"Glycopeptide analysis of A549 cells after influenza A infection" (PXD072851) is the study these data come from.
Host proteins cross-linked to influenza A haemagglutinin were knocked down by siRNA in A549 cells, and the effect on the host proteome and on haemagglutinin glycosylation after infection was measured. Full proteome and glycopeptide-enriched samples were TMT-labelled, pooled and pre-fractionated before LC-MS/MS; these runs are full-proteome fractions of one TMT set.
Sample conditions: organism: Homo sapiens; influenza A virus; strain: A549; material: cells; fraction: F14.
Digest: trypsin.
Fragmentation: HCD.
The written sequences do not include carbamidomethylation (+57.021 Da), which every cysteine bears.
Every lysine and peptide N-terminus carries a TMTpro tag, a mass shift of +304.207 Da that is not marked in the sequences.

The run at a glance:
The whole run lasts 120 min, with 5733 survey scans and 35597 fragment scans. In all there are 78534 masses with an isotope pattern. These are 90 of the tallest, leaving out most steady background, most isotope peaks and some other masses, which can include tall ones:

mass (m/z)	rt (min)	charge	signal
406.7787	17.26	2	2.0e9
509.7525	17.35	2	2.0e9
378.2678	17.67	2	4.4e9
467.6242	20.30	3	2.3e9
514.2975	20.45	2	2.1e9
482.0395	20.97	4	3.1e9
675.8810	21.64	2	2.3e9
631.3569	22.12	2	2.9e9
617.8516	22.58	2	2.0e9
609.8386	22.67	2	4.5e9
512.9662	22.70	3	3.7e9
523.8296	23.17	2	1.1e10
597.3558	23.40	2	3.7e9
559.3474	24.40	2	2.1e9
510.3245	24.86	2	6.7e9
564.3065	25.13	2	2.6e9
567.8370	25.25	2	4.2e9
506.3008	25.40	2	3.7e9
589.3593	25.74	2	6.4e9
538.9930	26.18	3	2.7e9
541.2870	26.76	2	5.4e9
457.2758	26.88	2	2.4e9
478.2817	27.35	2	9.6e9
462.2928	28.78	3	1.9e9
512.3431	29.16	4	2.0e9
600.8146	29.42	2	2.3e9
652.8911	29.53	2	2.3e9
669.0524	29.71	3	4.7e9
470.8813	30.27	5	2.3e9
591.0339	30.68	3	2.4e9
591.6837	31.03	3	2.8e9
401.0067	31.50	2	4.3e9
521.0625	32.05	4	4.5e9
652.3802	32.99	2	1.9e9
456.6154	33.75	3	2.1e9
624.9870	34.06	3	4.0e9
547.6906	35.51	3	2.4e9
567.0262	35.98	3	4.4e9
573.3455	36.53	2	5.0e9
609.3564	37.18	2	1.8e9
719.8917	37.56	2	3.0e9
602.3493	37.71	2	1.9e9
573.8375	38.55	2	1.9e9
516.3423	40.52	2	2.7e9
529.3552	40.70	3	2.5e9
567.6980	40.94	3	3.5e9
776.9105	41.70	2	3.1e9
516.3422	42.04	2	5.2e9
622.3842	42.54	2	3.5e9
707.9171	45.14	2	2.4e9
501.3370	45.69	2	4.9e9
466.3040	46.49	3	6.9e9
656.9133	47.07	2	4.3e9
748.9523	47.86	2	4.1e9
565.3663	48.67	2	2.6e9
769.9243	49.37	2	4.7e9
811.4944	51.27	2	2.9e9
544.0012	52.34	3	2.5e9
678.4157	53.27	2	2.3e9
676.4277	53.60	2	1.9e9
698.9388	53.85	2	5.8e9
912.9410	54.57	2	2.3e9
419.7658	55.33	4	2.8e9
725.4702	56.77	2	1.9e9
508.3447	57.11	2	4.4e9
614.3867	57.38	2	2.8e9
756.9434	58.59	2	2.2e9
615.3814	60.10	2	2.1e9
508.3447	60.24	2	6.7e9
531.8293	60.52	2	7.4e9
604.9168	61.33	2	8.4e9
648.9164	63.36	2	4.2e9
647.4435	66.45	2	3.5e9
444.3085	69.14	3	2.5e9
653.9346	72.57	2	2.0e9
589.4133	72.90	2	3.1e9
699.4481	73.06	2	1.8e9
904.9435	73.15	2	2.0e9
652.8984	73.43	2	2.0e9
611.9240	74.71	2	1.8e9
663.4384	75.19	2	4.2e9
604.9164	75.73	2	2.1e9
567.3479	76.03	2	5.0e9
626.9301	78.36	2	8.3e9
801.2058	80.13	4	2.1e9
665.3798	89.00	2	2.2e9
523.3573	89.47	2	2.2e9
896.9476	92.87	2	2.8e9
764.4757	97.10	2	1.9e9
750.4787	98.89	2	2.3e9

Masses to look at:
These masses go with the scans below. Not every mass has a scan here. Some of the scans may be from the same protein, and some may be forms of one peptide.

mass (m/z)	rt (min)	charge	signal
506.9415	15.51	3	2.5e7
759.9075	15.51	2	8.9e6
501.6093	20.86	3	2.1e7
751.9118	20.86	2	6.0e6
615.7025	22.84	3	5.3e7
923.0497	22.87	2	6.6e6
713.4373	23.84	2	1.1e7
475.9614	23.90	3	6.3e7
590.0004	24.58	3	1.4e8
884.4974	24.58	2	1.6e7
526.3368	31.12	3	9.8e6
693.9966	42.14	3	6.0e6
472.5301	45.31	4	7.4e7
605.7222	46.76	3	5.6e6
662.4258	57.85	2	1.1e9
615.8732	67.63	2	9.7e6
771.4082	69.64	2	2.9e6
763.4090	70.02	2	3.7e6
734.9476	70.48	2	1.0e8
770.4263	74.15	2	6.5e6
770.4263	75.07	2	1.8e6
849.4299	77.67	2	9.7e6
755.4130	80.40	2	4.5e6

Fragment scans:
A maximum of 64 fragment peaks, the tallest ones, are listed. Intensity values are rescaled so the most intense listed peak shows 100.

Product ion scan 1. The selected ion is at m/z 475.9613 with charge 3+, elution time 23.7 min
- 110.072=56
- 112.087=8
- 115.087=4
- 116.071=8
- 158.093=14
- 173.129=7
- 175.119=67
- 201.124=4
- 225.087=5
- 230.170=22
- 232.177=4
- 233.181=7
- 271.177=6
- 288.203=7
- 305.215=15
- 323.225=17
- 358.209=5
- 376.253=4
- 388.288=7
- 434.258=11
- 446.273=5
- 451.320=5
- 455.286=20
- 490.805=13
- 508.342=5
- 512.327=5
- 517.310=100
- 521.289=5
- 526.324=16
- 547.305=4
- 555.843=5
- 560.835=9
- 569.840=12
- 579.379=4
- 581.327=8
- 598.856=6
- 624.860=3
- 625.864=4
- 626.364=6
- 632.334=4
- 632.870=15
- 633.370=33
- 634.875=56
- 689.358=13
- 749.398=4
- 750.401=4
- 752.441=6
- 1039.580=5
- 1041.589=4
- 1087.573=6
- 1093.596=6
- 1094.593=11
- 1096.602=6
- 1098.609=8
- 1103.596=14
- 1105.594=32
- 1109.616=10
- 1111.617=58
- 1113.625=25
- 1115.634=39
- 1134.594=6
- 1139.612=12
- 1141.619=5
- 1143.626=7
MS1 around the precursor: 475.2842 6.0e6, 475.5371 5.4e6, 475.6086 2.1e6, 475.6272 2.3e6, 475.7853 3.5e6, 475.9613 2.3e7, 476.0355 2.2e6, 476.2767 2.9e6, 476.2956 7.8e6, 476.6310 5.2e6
Best hit: KGDAASLR (almost certain)
Assignments: 112.09 = immonium R-NH3 | 158.09 = y1-NH3 | 175.12 = y1 | 271.18 = y2-NH3 | 288.20 = y2 | 305.22 = whole tag | 358.21 = y3-NH3 | 446.27 = y4 | 455.29 = b3++ | 490.81 = b4++ | 517.31 = y5 | 526.32 = b5++ | 560.84 = b6-H2O++ | 569.84 = b6++ | 632.33 = y6 | 689.36 = y7

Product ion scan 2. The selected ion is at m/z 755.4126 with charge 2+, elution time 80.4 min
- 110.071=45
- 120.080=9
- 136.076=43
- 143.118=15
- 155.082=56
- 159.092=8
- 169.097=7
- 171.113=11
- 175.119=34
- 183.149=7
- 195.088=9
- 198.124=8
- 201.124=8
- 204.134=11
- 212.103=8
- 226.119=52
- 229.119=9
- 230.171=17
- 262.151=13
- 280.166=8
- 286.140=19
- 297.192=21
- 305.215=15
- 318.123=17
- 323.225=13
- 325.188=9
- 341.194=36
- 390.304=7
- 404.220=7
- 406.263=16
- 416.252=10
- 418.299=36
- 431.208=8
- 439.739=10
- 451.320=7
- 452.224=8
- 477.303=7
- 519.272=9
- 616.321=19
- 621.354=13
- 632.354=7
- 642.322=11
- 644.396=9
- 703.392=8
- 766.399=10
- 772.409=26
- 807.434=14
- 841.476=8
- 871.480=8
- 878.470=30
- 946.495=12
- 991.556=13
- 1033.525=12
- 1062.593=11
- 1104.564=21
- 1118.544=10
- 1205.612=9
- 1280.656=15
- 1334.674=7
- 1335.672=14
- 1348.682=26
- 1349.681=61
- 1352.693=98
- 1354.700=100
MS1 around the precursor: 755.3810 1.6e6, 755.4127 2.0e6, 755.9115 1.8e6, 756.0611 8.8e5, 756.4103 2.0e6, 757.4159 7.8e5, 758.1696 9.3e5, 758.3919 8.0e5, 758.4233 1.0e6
Best hit: TASGWALALCR (almost certain)
Assignments: 159.09 = immonium W | 175.12 = y1 | 305.22 = whole tag | 318.12 = y2-NH3 | 406.26 = b1 | 431.21 = y3-NH3 | 477.30 = b2 | 519.27 = y4 | 621.35 = b4 | 632.35 = y5 | 703.39 = y6 | 807.43 = b5 | 878.47 = b6 | 946.50 = y8 | 991.56 = b7 | 1033.53 = y9 | 1062.59 = b8 | 1104.56 = y10

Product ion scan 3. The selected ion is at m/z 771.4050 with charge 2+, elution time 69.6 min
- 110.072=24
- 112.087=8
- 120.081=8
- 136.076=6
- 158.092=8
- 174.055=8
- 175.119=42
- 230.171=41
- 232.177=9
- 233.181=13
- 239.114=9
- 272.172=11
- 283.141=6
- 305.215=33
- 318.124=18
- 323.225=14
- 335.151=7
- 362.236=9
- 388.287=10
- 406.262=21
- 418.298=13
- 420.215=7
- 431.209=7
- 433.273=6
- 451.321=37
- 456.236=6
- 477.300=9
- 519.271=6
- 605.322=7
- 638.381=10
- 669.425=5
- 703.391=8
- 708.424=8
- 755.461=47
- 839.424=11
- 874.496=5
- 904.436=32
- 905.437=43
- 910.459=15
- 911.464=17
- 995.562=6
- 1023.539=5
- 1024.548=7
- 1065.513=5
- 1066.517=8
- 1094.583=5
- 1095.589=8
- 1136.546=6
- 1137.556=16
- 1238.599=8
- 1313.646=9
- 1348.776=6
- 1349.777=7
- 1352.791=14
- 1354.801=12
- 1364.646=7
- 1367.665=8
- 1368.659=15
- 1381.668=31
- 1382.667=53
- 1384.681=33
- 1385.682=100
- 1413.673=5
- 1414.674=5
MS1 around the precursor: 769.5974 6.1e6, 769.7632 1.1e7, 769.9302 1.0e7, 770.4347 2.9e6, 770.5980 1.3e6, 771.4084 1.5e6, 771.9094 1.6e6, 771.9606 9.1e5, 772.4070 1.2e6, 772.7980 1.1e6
Against scan 2, the neutral mass is about 31.98 Da heavier. Shared peaks include scan 2's b1, b2, y1, y4 and y6. Moved by the same mass: that scan's b5 to 839.42, b6 to 910.46, b7 to 1023.54, b8 to 1094.58, y9 to 1065.51.
Best hit: TASGW(diox)ALALCR (highly likely)
Assignments: 112.09 = immonium R-NH3 | 158.09 = y1-NH3 | 175.12 = y1 | 305.22 = whole tag | 318.12 = y2-NH3 | 335.15 = y2 | 406.26 = b1 | 431.21 = y3-NH3 | 477.30 = b2 | 519.27 = y4 | 703.39 = y6 | 839.42 = b5 | 904.44 = y7-NH3 | 910.46 = b6 | 911.46 = b6 iso1 | 1023.54 = b7 | 1065.51 = y9 | 1094.58 = b8 | 1136.55 = y10

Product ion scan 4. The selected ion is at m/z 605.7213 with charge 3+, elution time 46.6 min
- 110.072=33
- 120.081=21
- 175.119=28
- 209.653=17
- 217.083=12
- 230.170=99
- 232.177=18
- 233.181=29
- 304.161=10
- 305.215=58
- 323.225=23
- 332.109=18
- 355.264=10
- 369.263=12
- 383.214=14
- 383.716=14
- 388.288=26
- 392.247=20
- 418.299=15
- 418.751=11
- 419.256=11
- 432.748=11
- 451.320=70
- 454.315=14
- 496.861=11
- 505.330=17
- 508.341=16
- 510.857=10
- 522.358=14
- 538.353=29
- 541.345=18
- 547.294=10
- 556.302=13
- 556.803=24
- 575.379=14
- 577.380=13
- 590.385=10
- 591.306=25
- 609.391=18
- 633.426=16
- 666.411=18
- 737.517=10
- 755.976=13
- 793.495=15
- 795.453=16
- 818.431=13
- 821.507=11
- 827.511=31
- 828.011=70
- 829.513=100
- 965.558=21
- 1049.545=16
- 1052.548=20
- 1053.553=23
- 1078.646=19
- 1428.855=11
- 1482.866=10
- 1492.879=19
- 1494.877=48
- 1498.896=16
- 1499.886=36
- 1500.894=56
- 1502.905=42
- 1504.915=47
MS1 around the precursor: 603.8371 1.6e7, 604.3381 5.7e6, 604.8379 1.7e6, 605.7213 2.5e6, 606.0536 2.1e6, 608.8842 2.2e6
Best hit: KLGLEQSK (almost certain)
Assignments: 305.22 = whole tag | 369.26 = b1++ | 451.32 = y1 | 454.32 = b3++ | 510.86 = b4++ | 538.35 = y2 | 575.38 = b5++ | 666.41 = y3 | 737.52 = b1 | 795.45 = y4 | 965.56 = y6 | 1078.65 = y7

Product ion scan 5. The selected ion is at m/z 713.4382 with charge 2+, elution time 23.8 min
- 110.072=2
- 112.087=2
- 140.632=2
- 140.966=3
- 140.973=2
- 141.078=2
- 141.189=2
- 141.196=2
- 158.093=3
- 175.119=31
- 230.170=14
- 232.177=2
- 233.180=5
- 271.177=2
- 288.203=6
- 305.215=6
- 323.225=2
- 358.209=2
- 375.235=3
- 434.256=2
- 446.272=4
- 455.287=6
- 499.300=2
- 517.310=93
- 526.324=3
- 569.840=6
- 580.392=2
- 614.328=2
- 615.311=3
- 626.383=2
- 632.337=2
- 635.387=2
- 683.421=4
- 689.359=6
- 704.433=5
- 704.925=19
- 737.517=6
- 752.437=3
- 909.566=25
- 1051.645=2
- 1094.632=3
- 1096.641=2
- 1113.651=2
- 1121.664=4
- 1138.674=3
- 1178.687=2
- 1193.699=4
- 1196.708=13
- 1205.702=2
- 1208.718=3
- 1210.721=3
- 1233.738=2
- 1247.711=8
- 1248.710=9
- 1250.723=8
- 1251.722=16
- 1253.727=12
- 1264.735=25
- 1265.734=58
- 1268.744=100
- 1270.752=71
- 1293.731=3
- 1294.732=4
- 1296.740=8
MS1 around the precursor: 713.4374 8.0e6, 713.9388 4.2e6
The same neutral mass as scan 1, at another charge and at about the same time. The peaks in common include that scan's b5++, b6++, y1, y2, y4, y5, y6 and y7.
Best hit: KGDAASLR (almost certain)
Assignments: 112.09 = immonium R-NH3 | 158.09 = y1-NH3 | 175.12 = y1 | 271.18 = y2-NH3 | 288.20 = y2 | 305.22 = whole tag | 358.21 = y3-NH3 | 375.24 = y3 | 446.27 = y4 | 499.30 = y5-H2O | 517.31 = y5 | 526.32 = b5++ | 569.84 = b6++ | 614.33 = y6-H2O | 615.31 = y6-NH3 | 626.38 = b7++ | 632.34 = y6 | 689.36 = y7 | 704.43 = parent-H2O++ | 704.93 = parent-NH3++ | 737.52 = b1 | 909.57 = b3 | 1051.65 = b5 | 1138.67 = b6 | 1233.74 = b7-H2O

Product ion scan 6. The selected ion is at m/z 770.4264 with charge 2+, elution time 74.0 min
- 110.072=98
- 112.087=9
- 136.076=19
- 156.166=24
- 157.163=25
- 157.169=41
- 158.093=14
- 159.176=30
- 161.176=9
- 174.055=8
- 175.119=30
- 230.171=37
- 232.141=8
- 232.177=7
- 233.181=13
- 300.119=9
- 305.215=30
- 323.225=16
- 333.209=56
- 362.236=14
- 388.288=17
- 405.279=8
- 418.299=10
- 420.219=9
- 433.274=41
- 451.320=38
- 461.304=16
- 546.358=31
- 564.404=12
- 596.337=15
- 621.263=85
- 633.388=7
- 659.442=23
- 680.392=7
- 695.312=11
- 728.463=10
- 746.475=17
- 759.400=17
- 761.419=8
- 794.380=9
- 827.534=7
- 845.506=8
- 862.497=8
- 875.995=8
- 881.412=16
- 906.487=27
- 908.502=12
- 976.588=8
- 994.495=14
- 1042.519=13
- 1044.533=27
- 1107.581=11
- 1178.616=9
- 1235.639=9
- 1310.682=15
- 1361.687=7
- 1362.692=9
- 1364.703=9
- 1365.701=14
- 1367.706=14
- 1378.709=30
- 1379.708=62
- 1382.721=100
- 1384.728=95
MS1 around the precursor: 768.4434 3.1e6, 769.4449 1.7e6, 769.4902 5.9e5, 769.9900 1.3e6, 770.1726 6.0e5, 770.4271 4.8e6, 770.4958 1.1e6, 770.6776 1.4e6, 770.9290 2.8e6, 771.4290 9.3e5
Best hit: GALLSVGW(diox)STGR (highly likely)
Assignments: 112.09 = immonium R-NH3 | 158.09 = y1-NH3 | 175.12 = y1 | 232.14 = y2 | 305.22 = whole tag | 362.24 = b1 | 405.28 = a2 | 420.22 = y4 | 433.27 = b2 | 546.36 = b3 | 621.26 = y5-NH3 | 659.44 = b4 | 695.31 = y6 | 728.46 = b5-H2O | 746.48 = b5 | 761.42 = parent-H2O++ | 794.38 = y7 | 827.53 = b6-H2O | 881.41 = y8 | 994.50 = y9 | 1107.58 = y10 | 1178.62 = y11

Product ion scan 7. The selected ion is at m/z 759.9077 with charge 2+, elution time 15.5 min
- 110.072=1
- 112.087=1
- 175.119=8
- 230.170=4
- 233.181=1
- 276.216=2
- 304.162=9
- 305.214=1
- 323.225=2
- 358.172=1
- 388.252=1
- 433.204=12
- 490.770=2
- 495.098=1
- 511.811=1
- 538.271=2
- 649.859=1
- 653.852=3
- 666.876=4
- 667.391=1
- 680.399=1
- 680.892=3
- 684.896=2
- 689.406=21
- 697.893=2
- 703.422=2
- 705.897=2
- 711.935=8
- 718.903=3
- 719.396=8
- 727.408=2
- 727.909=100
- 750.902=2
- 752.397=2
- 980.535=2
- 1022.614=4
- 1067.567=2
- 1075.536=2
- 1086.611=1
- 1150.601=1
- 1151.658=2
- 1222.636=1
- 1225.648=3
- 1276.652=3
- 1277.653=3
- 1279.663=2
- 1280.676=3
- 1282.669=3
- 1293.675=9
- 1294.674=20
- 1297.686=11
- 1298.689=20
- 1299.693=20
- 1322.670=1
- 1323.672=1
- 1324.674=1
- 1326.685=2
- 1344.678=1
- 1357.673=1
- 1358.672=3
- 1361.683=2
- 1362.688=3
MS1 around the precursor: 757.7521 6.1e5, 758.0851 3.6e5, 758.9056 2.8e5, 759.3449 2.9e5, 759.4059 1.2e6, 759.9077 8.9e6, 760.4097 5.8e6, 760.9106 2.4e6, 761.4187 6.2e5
Best hit: M(ox)SKDEER (highly likely)
Assignments: 112.09 = immonium R-NH3 | 175.12 = y1 | 304.16 = y2 | 305.21 = whole tag | 433.20 = y3 | 490.77 = y5++ | 727.91 = parent-CH4SO++ | 750.90 = parent-H2O++ | 980.54 = y5 | 1022.61 = b4-CH4SO | 1067.57 = y6 | 1086.61 = b4 | 1151.66 = b5-CH4SO | 1326.69 = b6-H2O

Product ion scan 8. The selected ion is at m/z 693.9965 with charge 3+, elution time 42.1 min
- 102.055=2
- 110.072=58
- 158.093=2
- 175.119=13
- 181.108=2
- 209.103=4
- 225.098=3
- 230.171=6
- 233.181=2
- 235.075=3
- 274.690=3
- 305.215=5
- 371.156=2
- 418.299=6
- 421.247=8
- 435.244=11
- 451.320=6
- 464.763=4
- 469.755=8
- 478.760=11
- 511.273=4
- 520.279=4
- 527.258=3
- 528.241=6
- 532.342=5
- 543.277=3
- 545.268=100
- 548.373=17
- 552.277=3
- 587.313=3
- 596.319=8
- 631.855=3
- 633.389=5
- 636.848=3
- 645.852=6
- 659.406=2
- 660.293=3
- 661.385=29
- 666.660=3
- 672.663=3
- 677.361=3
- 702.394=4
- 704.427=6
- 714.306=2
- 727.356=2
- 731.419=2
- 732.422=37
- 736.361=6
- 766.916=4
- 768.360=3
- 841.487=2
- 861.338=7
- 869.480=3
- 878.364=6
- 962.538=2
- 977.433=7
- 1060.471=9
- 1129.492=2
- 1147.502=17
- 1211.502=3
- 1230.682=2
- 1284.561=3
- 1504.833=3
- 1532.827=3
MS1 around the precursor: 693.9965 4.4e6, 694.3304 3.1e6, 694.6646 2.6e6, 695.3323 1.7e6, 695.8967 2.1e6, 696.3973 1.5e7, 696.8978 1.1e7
Best hit: LGGEAHSM(ox)VW(diox)DPSGER (highly likely)
Assignments: 102.06 = immonium E | 110.07 = immonium H | 158.09 = y1-NH3 | 175.12 = y1 | 181.11 = int. AH-CO | 209.10 = int. AH | 225.10 = int. HS | 235.08 = int. SM(ox) | 305.22 = whole tag | 371.16 = int. PSGE | 418.30 = b1 | 435.24 = b6++ | 469.76 = b7-H2O++ | 478.76 = b7++ | 527.26 = y5-H2O | 528.24 = y5-NH3 | 532.34 = b3 | 543.28 = b8-H2O++ | 545.27 = y5 | 552.28 = b8++ | 633.39 = a4 | 660.29 = y6 | 661.39 = b4 | 672.66 = parent-CH4SO+++ | 704.43 = a5 | 732.42 = b5 | 768.36 = b11++ | 841.49 = a6 | 861.34 = y7-NH3 | 869.48 = b6 | 878.36 = y7 | 977.43 = y8 | 1060.47 = y9-CH4SO | 1147.50 = y10-CH4SO | 1211.50 = y10 | 1284.56 = y11-CH4SO

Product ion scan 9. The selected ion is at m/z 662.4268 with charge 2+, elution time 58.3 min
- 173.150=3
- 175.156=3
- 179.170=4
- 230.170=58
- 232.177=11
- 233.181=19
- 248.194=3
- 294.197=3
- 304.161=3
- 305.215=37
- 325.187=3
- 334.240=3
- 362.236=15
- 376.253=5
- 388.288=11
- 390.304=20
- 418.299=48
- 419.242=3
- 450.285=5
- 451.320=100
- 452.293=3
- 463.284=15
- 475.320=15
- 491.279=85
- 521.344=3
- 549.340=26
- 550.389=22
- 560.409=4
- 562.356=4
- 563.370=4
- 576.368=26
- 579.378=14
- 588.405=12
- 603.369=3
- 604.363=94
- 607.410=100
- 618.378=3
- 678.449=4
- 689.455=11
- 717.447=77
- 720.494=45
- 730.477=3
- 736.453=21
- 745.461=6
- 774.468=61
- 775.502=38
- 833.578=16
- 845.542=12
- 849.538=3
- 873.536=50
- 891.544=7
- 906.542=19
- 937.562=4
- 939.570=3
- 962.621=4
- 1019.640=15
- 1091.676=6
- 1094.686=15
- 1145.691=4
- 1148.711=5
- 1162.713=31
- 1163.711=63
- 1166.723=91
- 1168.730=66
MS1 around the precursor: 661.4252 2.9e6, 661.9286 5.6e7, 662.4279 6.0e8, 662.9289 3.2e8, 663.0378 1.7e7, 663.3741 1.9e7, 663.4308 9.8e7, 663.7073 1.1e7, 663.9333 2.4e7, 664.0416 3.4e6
Best hit: GEIIGVK (almost certain)
Assignments: 305.22 = whole tag | 334.24 = a1 | 362.24 = b1 | 451.32 = y1 | 463.28 = a2 | 491.28 = b2 | 550.39 = y2 | 576.37 = a3 | 604.36 = b3 | 607.41 = y3 | 689.46 = a4 | 717.45 = b4 | 720.49 = y4 | 774.47 = b5 | 833.58 = y5 | 845.54 = a6 | 873.54 = b6 | 962.62 = y6

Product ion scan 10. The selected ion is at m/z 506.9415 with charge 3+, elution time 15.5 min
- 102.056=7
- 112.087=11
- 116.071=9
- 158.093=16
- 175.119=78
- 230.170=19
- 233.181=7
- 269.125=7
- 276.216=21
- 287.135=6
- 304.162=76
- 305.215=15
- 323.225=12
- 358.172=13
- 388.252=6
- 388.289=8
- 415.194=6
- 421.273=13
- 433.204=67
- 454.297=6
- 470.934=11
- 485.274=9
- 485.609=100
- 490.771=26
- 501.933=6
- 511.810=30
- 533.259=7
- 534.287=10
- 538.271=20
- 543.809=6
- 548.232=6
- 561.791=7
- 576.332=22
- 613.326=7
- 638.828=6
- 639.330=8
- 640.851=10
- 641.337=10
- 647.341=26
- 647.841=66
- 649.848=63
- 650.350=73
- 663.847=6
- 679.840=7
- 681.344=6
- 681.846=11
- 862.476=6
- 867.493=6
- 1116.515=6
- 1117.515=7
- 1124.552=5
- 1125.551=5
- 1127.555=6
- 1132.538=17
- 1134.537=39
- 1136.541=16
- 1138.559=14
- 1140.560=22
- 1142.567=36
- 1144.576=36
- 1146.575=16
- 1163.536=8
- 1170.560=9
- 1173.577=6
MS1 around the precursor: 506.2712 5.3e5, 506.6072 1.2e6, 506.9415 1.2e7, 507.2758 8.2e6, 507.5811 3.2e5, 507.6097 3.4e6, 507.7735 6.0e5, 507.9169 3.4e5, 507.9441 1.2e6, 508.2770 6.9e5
Same neutral mass as scan 7, at another charge and at about the same time. The peaks in common include that scan's y1, y2, y3 and y5++.
Best hit: M(ox)SKDEER (almost certain)
Assignments: 102.06 = immonium E | 112.09 = immonium R-NH3 | 158.09 = y1-NH3 | 175.12 = y1 | 287.14 = y2-NH3 | 304.16 = y2 | 305.22 = whole tag | 415.19 = y3-H2O | 433.20 = y3 | 485.61 = parent-CH4SO+++ | 490.77 = y5++ | 534.29 = y6++ | 543.81 = b4++ | 548.23 = y4 | 663.85 = b6-H2O++

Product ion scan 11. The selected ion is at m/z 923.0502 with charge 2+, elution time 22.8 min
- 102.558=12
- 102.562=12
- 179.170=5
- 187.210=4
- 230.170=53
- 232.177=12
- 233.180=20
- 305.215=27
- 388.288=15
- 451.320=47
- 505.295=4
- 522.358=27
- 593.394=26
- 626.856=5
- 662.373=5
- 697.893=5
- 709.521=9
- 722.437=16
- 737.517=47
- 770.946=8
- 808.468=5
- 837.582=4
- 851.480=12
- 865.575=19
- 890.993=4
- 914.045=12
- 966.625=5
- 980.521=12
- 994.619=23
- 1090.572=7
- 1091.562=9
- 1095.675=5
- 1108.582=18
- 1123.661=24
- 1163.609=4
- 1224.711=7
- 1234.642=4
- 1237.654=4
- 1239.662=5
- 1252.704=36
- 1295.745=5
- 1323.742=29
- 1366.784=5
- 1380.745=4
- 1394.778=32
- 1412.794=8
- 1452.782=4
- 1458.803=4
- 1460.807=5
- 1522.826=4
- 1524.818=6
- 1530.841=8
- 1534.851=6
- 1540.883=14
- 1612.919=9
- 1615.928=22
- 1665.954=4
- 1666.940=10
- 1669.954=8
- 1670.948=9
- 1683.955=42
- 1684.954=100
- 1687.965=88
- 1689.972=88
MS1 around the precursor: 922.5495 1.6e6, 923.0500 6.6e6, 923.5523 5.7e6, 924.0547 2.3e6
Best hit: KQEEEAAK (almost certain)
Assignments: 305.22 = whole tag | 451.32 = y1 | 522.36 = y2 | 593.39 = y3 | 626.86 = b5++ | 662.37 = b6++ | 697.89 = b7++ | 709.52 = a1 | 722.44 = y4 | 737.52 = b1 | 837.58 = a2 | 851.48 = y5 | 865.58 = b2 | 914.05 = parent-H2O++ | 966.63 = a3 | 980.52 = y6 | 994.62 = b3 | 1090.57 = y7-H2O | 1091.56 = y7-NH3 | 1108.58 = y7 | 1123.66 = b4 | 1224.71 = a5 | 1252.70 = b5 | 1295.75 = a6 | 1323.74 = b6 | 1366.78 = a7 | 1394.78 = b7

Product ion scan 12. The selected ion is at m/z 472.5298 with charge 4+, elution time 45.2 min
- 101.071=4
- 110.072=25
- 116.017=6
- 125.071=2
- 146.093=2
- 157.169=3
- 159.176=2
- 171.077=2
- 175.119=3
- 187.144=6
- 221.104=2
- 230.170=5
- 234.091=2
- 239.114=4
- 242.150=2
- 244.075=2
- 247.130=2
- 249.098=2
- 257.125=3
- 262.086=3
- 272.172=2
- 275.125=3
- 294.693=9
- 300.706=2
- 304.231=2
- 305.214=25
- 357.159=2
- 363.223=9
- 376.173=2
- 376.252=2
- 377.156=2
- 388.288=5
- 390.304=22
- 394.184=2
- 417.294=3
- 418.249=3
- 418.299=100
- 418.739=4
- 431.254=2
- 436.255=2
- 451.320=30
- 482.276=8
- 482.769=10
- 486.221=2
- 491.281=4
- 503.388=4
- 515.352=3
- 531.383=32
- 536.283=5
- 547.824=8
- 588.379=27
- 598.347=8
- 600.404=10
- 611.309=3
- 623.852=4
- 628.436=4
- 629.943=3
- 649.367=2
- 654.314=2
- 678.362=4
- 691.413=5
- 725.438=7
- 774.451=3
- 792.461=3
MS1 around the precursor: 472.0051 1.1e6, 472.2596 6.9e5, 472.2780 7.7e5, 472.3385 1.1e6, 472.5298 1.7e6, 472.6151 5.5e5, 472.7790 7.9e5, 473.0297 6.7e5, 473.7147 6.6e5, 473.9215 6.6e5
Best hit: LICTIQQHHK via the M+1 peak (almost certain)
Assignments: 101.07 = immonium Q | 110.07 = immonium H | 234.09 = int. CT-CO | 242.15 = int. IQ | 244.08 = int. CT-H2O | 247.13 = int. HH-CO | 257.13 = int. QQ | 262.09 = int. CT | 275.13 = int. HH | 294.69 = y2++ | 305.21 = whole tag | 363.22 = y3++ | 390.30 = a1 | 394.18 = int. QQH | 418.30 = b1 | 418.74 = y4-NH3++ | 451.32 = y1 | 482.77 = y5-NH3++ | 491.28 = y5++ | 503.39 = a2 | 531.38 = b2 | 547.82 = y6++ | 588.38 = y2 | 598.35 = y7++ | 678.36 = y8++ | 691.41 = b3 | 725.44 = y3 | 774.45 = b4-H2O | 792.46 = b4

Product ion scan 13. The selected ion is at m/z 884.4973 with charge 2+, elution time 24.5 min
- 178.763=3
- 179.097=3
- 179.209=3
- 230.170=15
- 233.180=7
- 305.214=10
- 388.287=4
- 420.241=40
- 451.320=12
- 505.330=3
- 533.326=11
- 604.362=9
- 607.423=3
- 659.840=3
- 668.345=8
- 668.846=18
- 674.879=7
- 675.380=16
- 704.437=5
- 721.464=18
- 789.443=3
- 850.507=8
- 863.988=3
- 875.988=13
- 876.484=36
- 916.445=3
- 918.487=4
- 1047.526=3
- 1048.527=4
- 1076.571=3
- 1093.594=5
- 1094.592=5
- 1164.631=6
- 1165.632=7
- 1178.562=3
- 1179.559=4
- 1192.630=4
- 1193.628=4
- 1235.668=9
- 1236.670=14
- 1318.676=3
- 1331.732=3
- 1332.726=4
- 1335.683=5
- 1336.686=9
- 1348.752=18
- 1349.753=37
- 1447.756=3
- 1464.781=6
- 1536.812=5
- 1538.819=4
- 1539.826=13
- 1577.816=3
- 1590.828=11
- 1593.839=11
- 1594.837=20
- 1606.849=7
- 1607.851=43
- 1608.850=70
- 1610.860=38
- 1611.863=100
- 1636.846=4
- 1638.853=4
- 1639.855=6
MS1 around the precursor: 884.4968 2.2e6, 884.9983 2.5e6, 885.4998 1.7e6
Best hit: DIAANEENRK (almost certain)
Assignments: 305.21 = whole tag | 420.24 = b1 | 451.32 = y1 | 505.33 = a2 | 533.33 = b2 | 604.36 = b3 | 607.42 = y2 | 674.88 = y9++ | 704.44 = y3-NH3 | 721.46 = y3 | 789.44 = b5 | 850.51 = y4 | 875.99 = parent-NH3++ | 918.49 = b6 | 1047.53 = b7 | 1048.53 = b7 iso1 | 1076.57 = y6-NH3 | 1093.59 = y6 | 1094.59 = y6 iso1 | 1164.63 = y7 | 1165.63 = y7 iso1 | 1235.67 = y8 | 1331.73 = y9-NH3 | 1332.73 = y9-NH3 iso1 | 1348.75 = y9

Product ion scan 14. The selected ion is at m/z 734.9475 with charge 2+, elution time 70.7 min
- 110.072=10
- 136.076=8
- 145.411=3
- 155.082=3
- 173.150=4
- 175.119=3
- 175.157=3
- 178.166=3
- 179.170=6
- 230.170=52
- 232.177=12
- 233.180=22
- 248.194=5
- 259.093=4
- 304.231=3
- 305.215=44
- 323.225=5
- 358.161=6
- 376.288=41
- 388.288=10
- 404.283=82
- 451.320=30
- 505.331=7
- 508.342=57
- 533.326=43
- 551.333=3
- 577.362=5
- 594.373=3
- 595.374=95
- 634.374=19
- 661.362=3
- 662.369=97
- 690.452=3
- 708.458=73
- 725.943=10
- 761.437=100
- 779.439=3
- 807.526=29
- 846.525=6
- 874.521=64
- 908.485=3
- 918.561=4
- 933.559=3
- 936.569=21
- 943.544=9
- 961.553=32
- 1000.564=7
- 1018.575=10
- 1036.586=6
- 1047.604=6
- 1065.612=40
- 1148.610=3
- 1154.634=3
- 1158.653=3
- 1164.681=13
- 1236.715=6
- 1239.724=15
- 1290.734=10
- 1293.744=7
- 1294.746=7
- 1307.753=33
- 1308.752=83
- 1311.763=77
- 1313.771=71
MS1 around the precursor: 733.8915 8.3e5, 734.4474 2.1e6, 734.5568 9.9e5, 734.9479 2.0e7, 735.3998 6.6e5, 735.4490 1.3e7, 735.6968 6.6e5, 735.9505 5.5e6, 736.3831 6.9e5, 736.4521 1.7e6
Best hit: VEEVLSGK (almost certain)
Assignments: 259.09 = int. EE | 305.22 = whole tag | 358.16 = int. EEV | 376.29 = a1 | 404.28 = b1 | 451.32 = y1 | 505.33 = a2 | 508.34 = y2 | 533.33 = b2 | 577.36 = y3-H2O | 595.37 = y3 | 634.37 = a3 | 662.37 = b3 | 690.45 = y4-H2O | 708.46 = y4 | 725.94 = parent-H2O++ | 761.44 = b4 | 807.53 = y5 | 846.53 = a5 | 874.52 = b5 | 918.56 = y6-H2O | 933.56 = a6 | 936.57 = y6 | 943.54 = b6-H2O | 961.55 = b6 | 1000.56 = b7-H2O | 1018.58 = b7 | 1047.60 = y7-H2O | 1065.61 = y7

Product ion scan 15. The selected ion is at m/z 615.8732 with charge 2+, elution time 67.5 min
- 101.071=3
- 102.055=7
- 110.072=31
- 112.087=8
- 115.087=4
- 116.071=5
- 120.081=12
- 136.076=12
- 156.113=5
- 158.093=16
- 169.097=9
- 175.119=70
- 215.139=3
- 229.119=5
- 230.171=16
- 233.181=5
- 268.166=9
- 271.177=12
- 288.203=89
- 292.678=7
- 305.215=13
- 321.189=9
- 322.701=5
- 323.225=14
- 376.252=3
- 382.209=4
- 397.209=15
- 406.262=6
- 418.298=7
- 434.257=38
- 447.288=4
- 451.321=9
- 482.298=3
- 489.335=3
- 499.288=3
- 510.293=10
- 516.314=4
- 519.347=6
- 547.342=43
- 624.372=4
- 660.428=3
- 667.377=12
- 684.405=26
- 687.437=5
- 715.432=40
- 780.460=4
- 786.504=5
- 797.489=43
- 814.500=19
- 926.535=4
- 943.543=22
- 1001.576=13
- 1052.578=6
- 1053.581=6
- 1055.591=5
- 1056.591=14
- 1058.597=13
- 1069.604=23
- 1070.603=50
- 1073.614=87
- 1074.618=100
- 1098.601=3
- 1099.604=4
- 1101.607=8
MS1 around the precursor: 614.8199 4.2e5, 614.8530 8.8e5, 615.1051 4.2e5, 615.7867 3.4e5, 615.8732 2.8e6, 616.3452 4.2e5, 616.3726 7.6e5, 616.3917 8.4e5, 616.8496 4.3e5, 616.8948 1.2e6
Best hit: ELPAVELR (almost certain)
Assignments: 102.06 = immonium E | 112.09 = immonium R-NH3 | 158.09 = y1-NH3 | 169.10 = int. PA | 175.12 = y1 | 229.12 = int. VE | 268.17 = int. PAV | 271.18 = y2-NH3 | 288.20 = y2 | 305.22 = whole tag | 397.21 = int. PAVE | 406.26 = a1 | 434.26 = b1 | 499.29 = y4-NH3 | 510.29 = int. PAVEL | 516.31 = y4 | 519.35 = a2 | 547.34 = b2 | 667.38 = y6-NH3 | 684.41 = y6 | 687.44 = a4 | 715.43 = b4 | 780.46 = y7-NH3 | 786.50 = a5 | 797.49 = y7 | 814.50 = b5 | 943.54 = b6

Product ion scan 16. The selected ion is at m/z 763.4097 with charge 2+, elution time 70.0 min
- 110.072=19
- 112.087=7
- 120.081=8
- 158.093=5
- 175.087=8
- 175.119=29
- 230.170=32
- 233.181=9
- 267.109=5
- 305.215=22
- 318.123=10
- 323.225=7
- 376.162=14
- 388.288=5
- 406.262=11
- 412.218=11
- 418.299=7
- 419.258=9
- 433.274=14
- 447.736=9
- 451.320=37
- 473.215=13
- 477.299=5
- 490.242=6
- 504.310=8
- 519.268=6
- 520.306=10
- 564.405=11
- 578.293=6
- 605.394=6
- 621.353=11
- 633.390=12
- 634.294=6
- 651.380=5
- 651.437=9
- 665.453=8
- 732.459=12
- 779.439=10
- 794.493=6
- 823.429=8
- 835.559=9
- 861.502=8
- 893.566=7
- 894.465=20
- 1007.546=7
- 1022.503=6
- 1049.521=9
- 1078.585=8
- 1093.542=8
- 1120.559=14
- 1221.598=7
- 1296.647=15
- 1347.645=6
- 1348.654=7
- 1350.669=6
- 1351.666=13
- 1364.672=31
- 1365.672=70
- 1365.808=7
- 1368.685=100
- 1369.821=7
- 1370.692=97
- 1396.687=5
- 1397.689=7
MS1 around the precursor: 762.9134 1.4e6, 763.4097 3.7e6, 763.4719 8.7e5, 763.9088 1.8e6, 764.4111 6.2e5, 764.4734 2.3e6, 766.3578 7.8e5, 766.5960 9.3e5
Relative to scan 2, the neutral mass is about 15.99 Da heavier. The peaks in common include that scan's b1, b2, b4, y1 and y4. Moved by the same mass: scan 2's b5 to 823.43, b6 to 894.47, b7 to 1007.55, b8 to 1078.59, y9 to 1049.52.
Best hit: TASGW(ox)ALALCR (highly likely)
Assignments: 112.09 = immonium R-NH3 | 158.09 = y1-NH3 | 175.12 = y1 | 305.22 = whole tag | 318.12 = y2-NH3 | 406.26 = b1 | 477.30 = b2 | 519.27 = y4 | 621.35 = b4 | 823.43 = b5 | 894.47 = b6 | 1007.55 = b7 | 1049.52 = y9 | 1078.59 = b8 | 1120.56 = y10

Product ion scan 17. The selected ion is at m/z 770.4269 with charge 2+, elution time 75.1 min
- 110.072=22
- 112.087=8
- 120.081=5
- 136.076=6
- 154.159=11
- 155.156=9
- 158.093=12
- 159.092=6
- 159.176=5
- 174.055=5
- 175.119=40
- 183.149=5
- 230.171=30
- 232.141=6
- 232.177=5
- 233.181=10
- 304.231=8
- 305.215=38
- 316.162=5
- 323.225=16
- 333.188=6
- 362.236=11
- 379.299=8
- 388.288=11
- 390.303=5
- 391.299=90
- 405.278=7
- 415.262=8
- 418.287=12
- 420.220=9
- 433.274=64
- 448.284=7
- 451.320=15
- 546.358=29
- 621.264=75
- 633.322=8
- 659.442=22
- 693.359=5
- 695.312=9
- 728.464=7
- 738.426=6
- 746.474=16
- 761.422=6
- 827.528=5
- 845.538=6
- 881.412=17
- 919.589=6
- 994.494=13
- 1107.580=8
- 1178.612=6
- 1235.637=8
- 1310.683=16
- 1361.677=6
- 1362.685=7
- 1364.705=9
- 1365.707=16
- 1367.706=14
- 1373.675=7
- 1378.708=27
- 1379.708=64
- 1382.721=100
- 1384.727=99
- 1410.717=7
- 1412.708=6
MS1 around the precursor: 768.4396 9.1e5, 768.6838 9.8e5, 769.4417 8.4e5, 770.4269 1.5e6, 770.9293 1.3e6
The same precursor as scan 6. The peaks in common include scan 6's y1, y2, y4, y6, y8, y9, y10 and y11.
Best hit: GALLSVGW(diox)STGR (highly likely)
Assignments: 112.09 = immonium R-NH3 | 158.09 = y1-NH3 | 159.09 = immonium W | 175.12 = y1 | 232.14 = y2 | 305.22 = whole tag | 316.16 = y3-NH3 | 333.19 = y3 | 362.24 = b1 | 405.28 = a2 | 415.26 = b2-H2O | 420.22 = y4 | 433.27 = b2 | 546.36 = b3 | 621.26 = y5-NH3 | 659.44 = b4 | 695.31 = y6 | 728.46 = b5-H2O | 746.47 = b5 | 761.42 = parent-H2O++ | 827.53 = b6-H2O | 845.54 = b6 | 881.41 = y8 | 994.49 = y9 | 1107.58 = y10 | 1178.61 = y11

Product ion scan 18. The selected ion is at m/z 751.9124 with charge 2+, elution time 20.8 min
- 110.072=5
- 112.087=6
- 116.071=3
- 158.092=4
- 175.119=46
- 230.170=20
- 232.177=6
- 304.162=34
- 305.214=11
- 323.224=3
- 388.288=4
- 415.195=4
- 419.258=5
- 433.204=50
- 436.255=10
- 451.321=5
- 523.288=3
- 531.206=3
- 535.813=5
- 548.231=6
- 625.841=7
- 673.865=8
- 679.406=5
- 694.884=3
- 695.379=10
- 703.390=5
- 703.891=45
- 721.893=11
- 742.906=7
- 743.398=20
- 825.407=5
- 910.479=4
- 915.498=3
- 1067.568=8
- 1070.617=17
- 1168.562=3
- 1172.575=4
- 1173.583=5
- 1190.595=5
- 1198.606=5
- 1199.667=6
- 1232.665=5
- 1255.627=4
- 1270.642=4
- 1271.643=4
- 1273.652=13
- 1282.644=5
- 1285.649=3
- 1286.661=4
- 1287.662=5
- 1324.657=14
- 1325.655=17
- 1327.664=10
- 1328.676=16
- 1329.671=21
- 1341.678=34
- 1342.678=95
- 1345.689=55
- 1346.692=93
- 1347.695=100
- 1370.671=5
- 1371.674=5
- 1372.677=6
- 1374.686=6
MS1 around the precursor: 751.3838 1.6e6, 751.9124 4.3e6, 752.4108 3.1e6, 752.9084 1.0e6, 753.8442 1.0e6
Relative to scan 7, this peptide measures about 15.99 Da lighter. The peaks in common include scan 7's y1, y2, y3 and y6. Shifted by that mass: that scan's b4 to 1070.62.
Best hit: MSKDEER (almost certain)
Assignments: 112.09 = immonium R-NH3 | 158.09 = y1-NH3 | 175.12 = y1 | 304.16 = y2 | 305.21 = whole tag | 415.20 = y3-H2O | 433.20 = y3 | 436.26 = b1 | 523.29 = b2 | 531.21 = y4-NH3 | 535.81 = b4++ | 548.23 = y4 | 742.91 = parent-H2O++ | 743.40 = parent-NH3++ | 1067.57 = y6 | 1070.62 = b4 | 1199.67 = b5

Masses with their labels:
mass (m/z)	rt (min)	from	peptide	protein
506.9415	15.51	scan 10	M(ox)SKDEER	NFIX (or a close relative)
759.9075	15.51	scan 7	M(ox)SKDEER	NFIX (or a close relative)
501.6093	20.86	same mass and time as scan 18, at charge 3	MSKDEER	NFIX (or a close relative)
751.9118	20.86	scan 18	MSKDEER	NFIX (or a close relative)
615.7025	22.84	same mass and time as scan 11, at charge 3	KQEEEAAK	GIGYF2
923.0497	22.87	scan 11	KQEEEAAK	GIGYF2
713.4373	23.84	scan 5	KGDAASLR	GEMIN5
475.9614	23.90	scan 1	KGDAASLR	GEMIN5
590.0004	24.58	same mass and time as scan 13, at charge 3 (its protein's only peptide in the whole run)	DIAANEENRK	SH3BGRL (rests on one peptide)
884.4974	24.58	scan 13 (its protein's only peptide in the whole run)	DIAANEENRK	SH3BGRL (rests on one peptide)
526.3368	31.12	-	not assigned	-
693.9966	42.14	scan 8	LGGEAHSM(ox)VW(diox)DPSGER	AAAS
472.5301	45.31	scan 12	LICTIQQHHK via the M+1 peak	GEMIN5
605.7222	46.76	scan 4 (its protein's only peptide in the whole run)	KLGLEQSK	RPUSD4 (rests on one peptide)
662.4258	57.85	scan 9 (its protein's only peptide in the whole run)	GEIIGVK	PPA1 (rests on one peptide)
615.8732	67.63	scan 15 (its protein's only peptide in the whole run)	ELPAVELR	USP3 (rests on one peptide)
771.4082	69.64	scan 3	TASGW(diox)ALALCR	AAAS
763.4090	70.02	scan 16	TASGW(ox)ALALCR	AAAS
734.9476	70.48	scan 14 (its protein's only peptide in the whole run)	VEEVLSGK	FAR1 (rests on one peptide)
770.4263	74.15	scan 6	GALLSVGW(diox)STGR	AAAS
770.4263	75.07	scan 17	GALLSVGW(diox)STGR	AAAS
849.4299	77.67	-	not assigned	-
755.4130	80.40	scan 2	TASGWALALCR	AAAS

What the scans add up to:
- Scans 1, 5 and 12: 2 peptides of Gem-associated protein 5 (GEMIN5, Q8TEQ6). These scans cover residues 570-579 and 1062-1069 of its 1508 residues.
- Scans 2, 3, 6, 8, 16 and 17: 3 peptides of Aladin (AAAS, Q9NRG9). These scans cover residues 109-119, 395-410 and 467-478 of its 546 residues.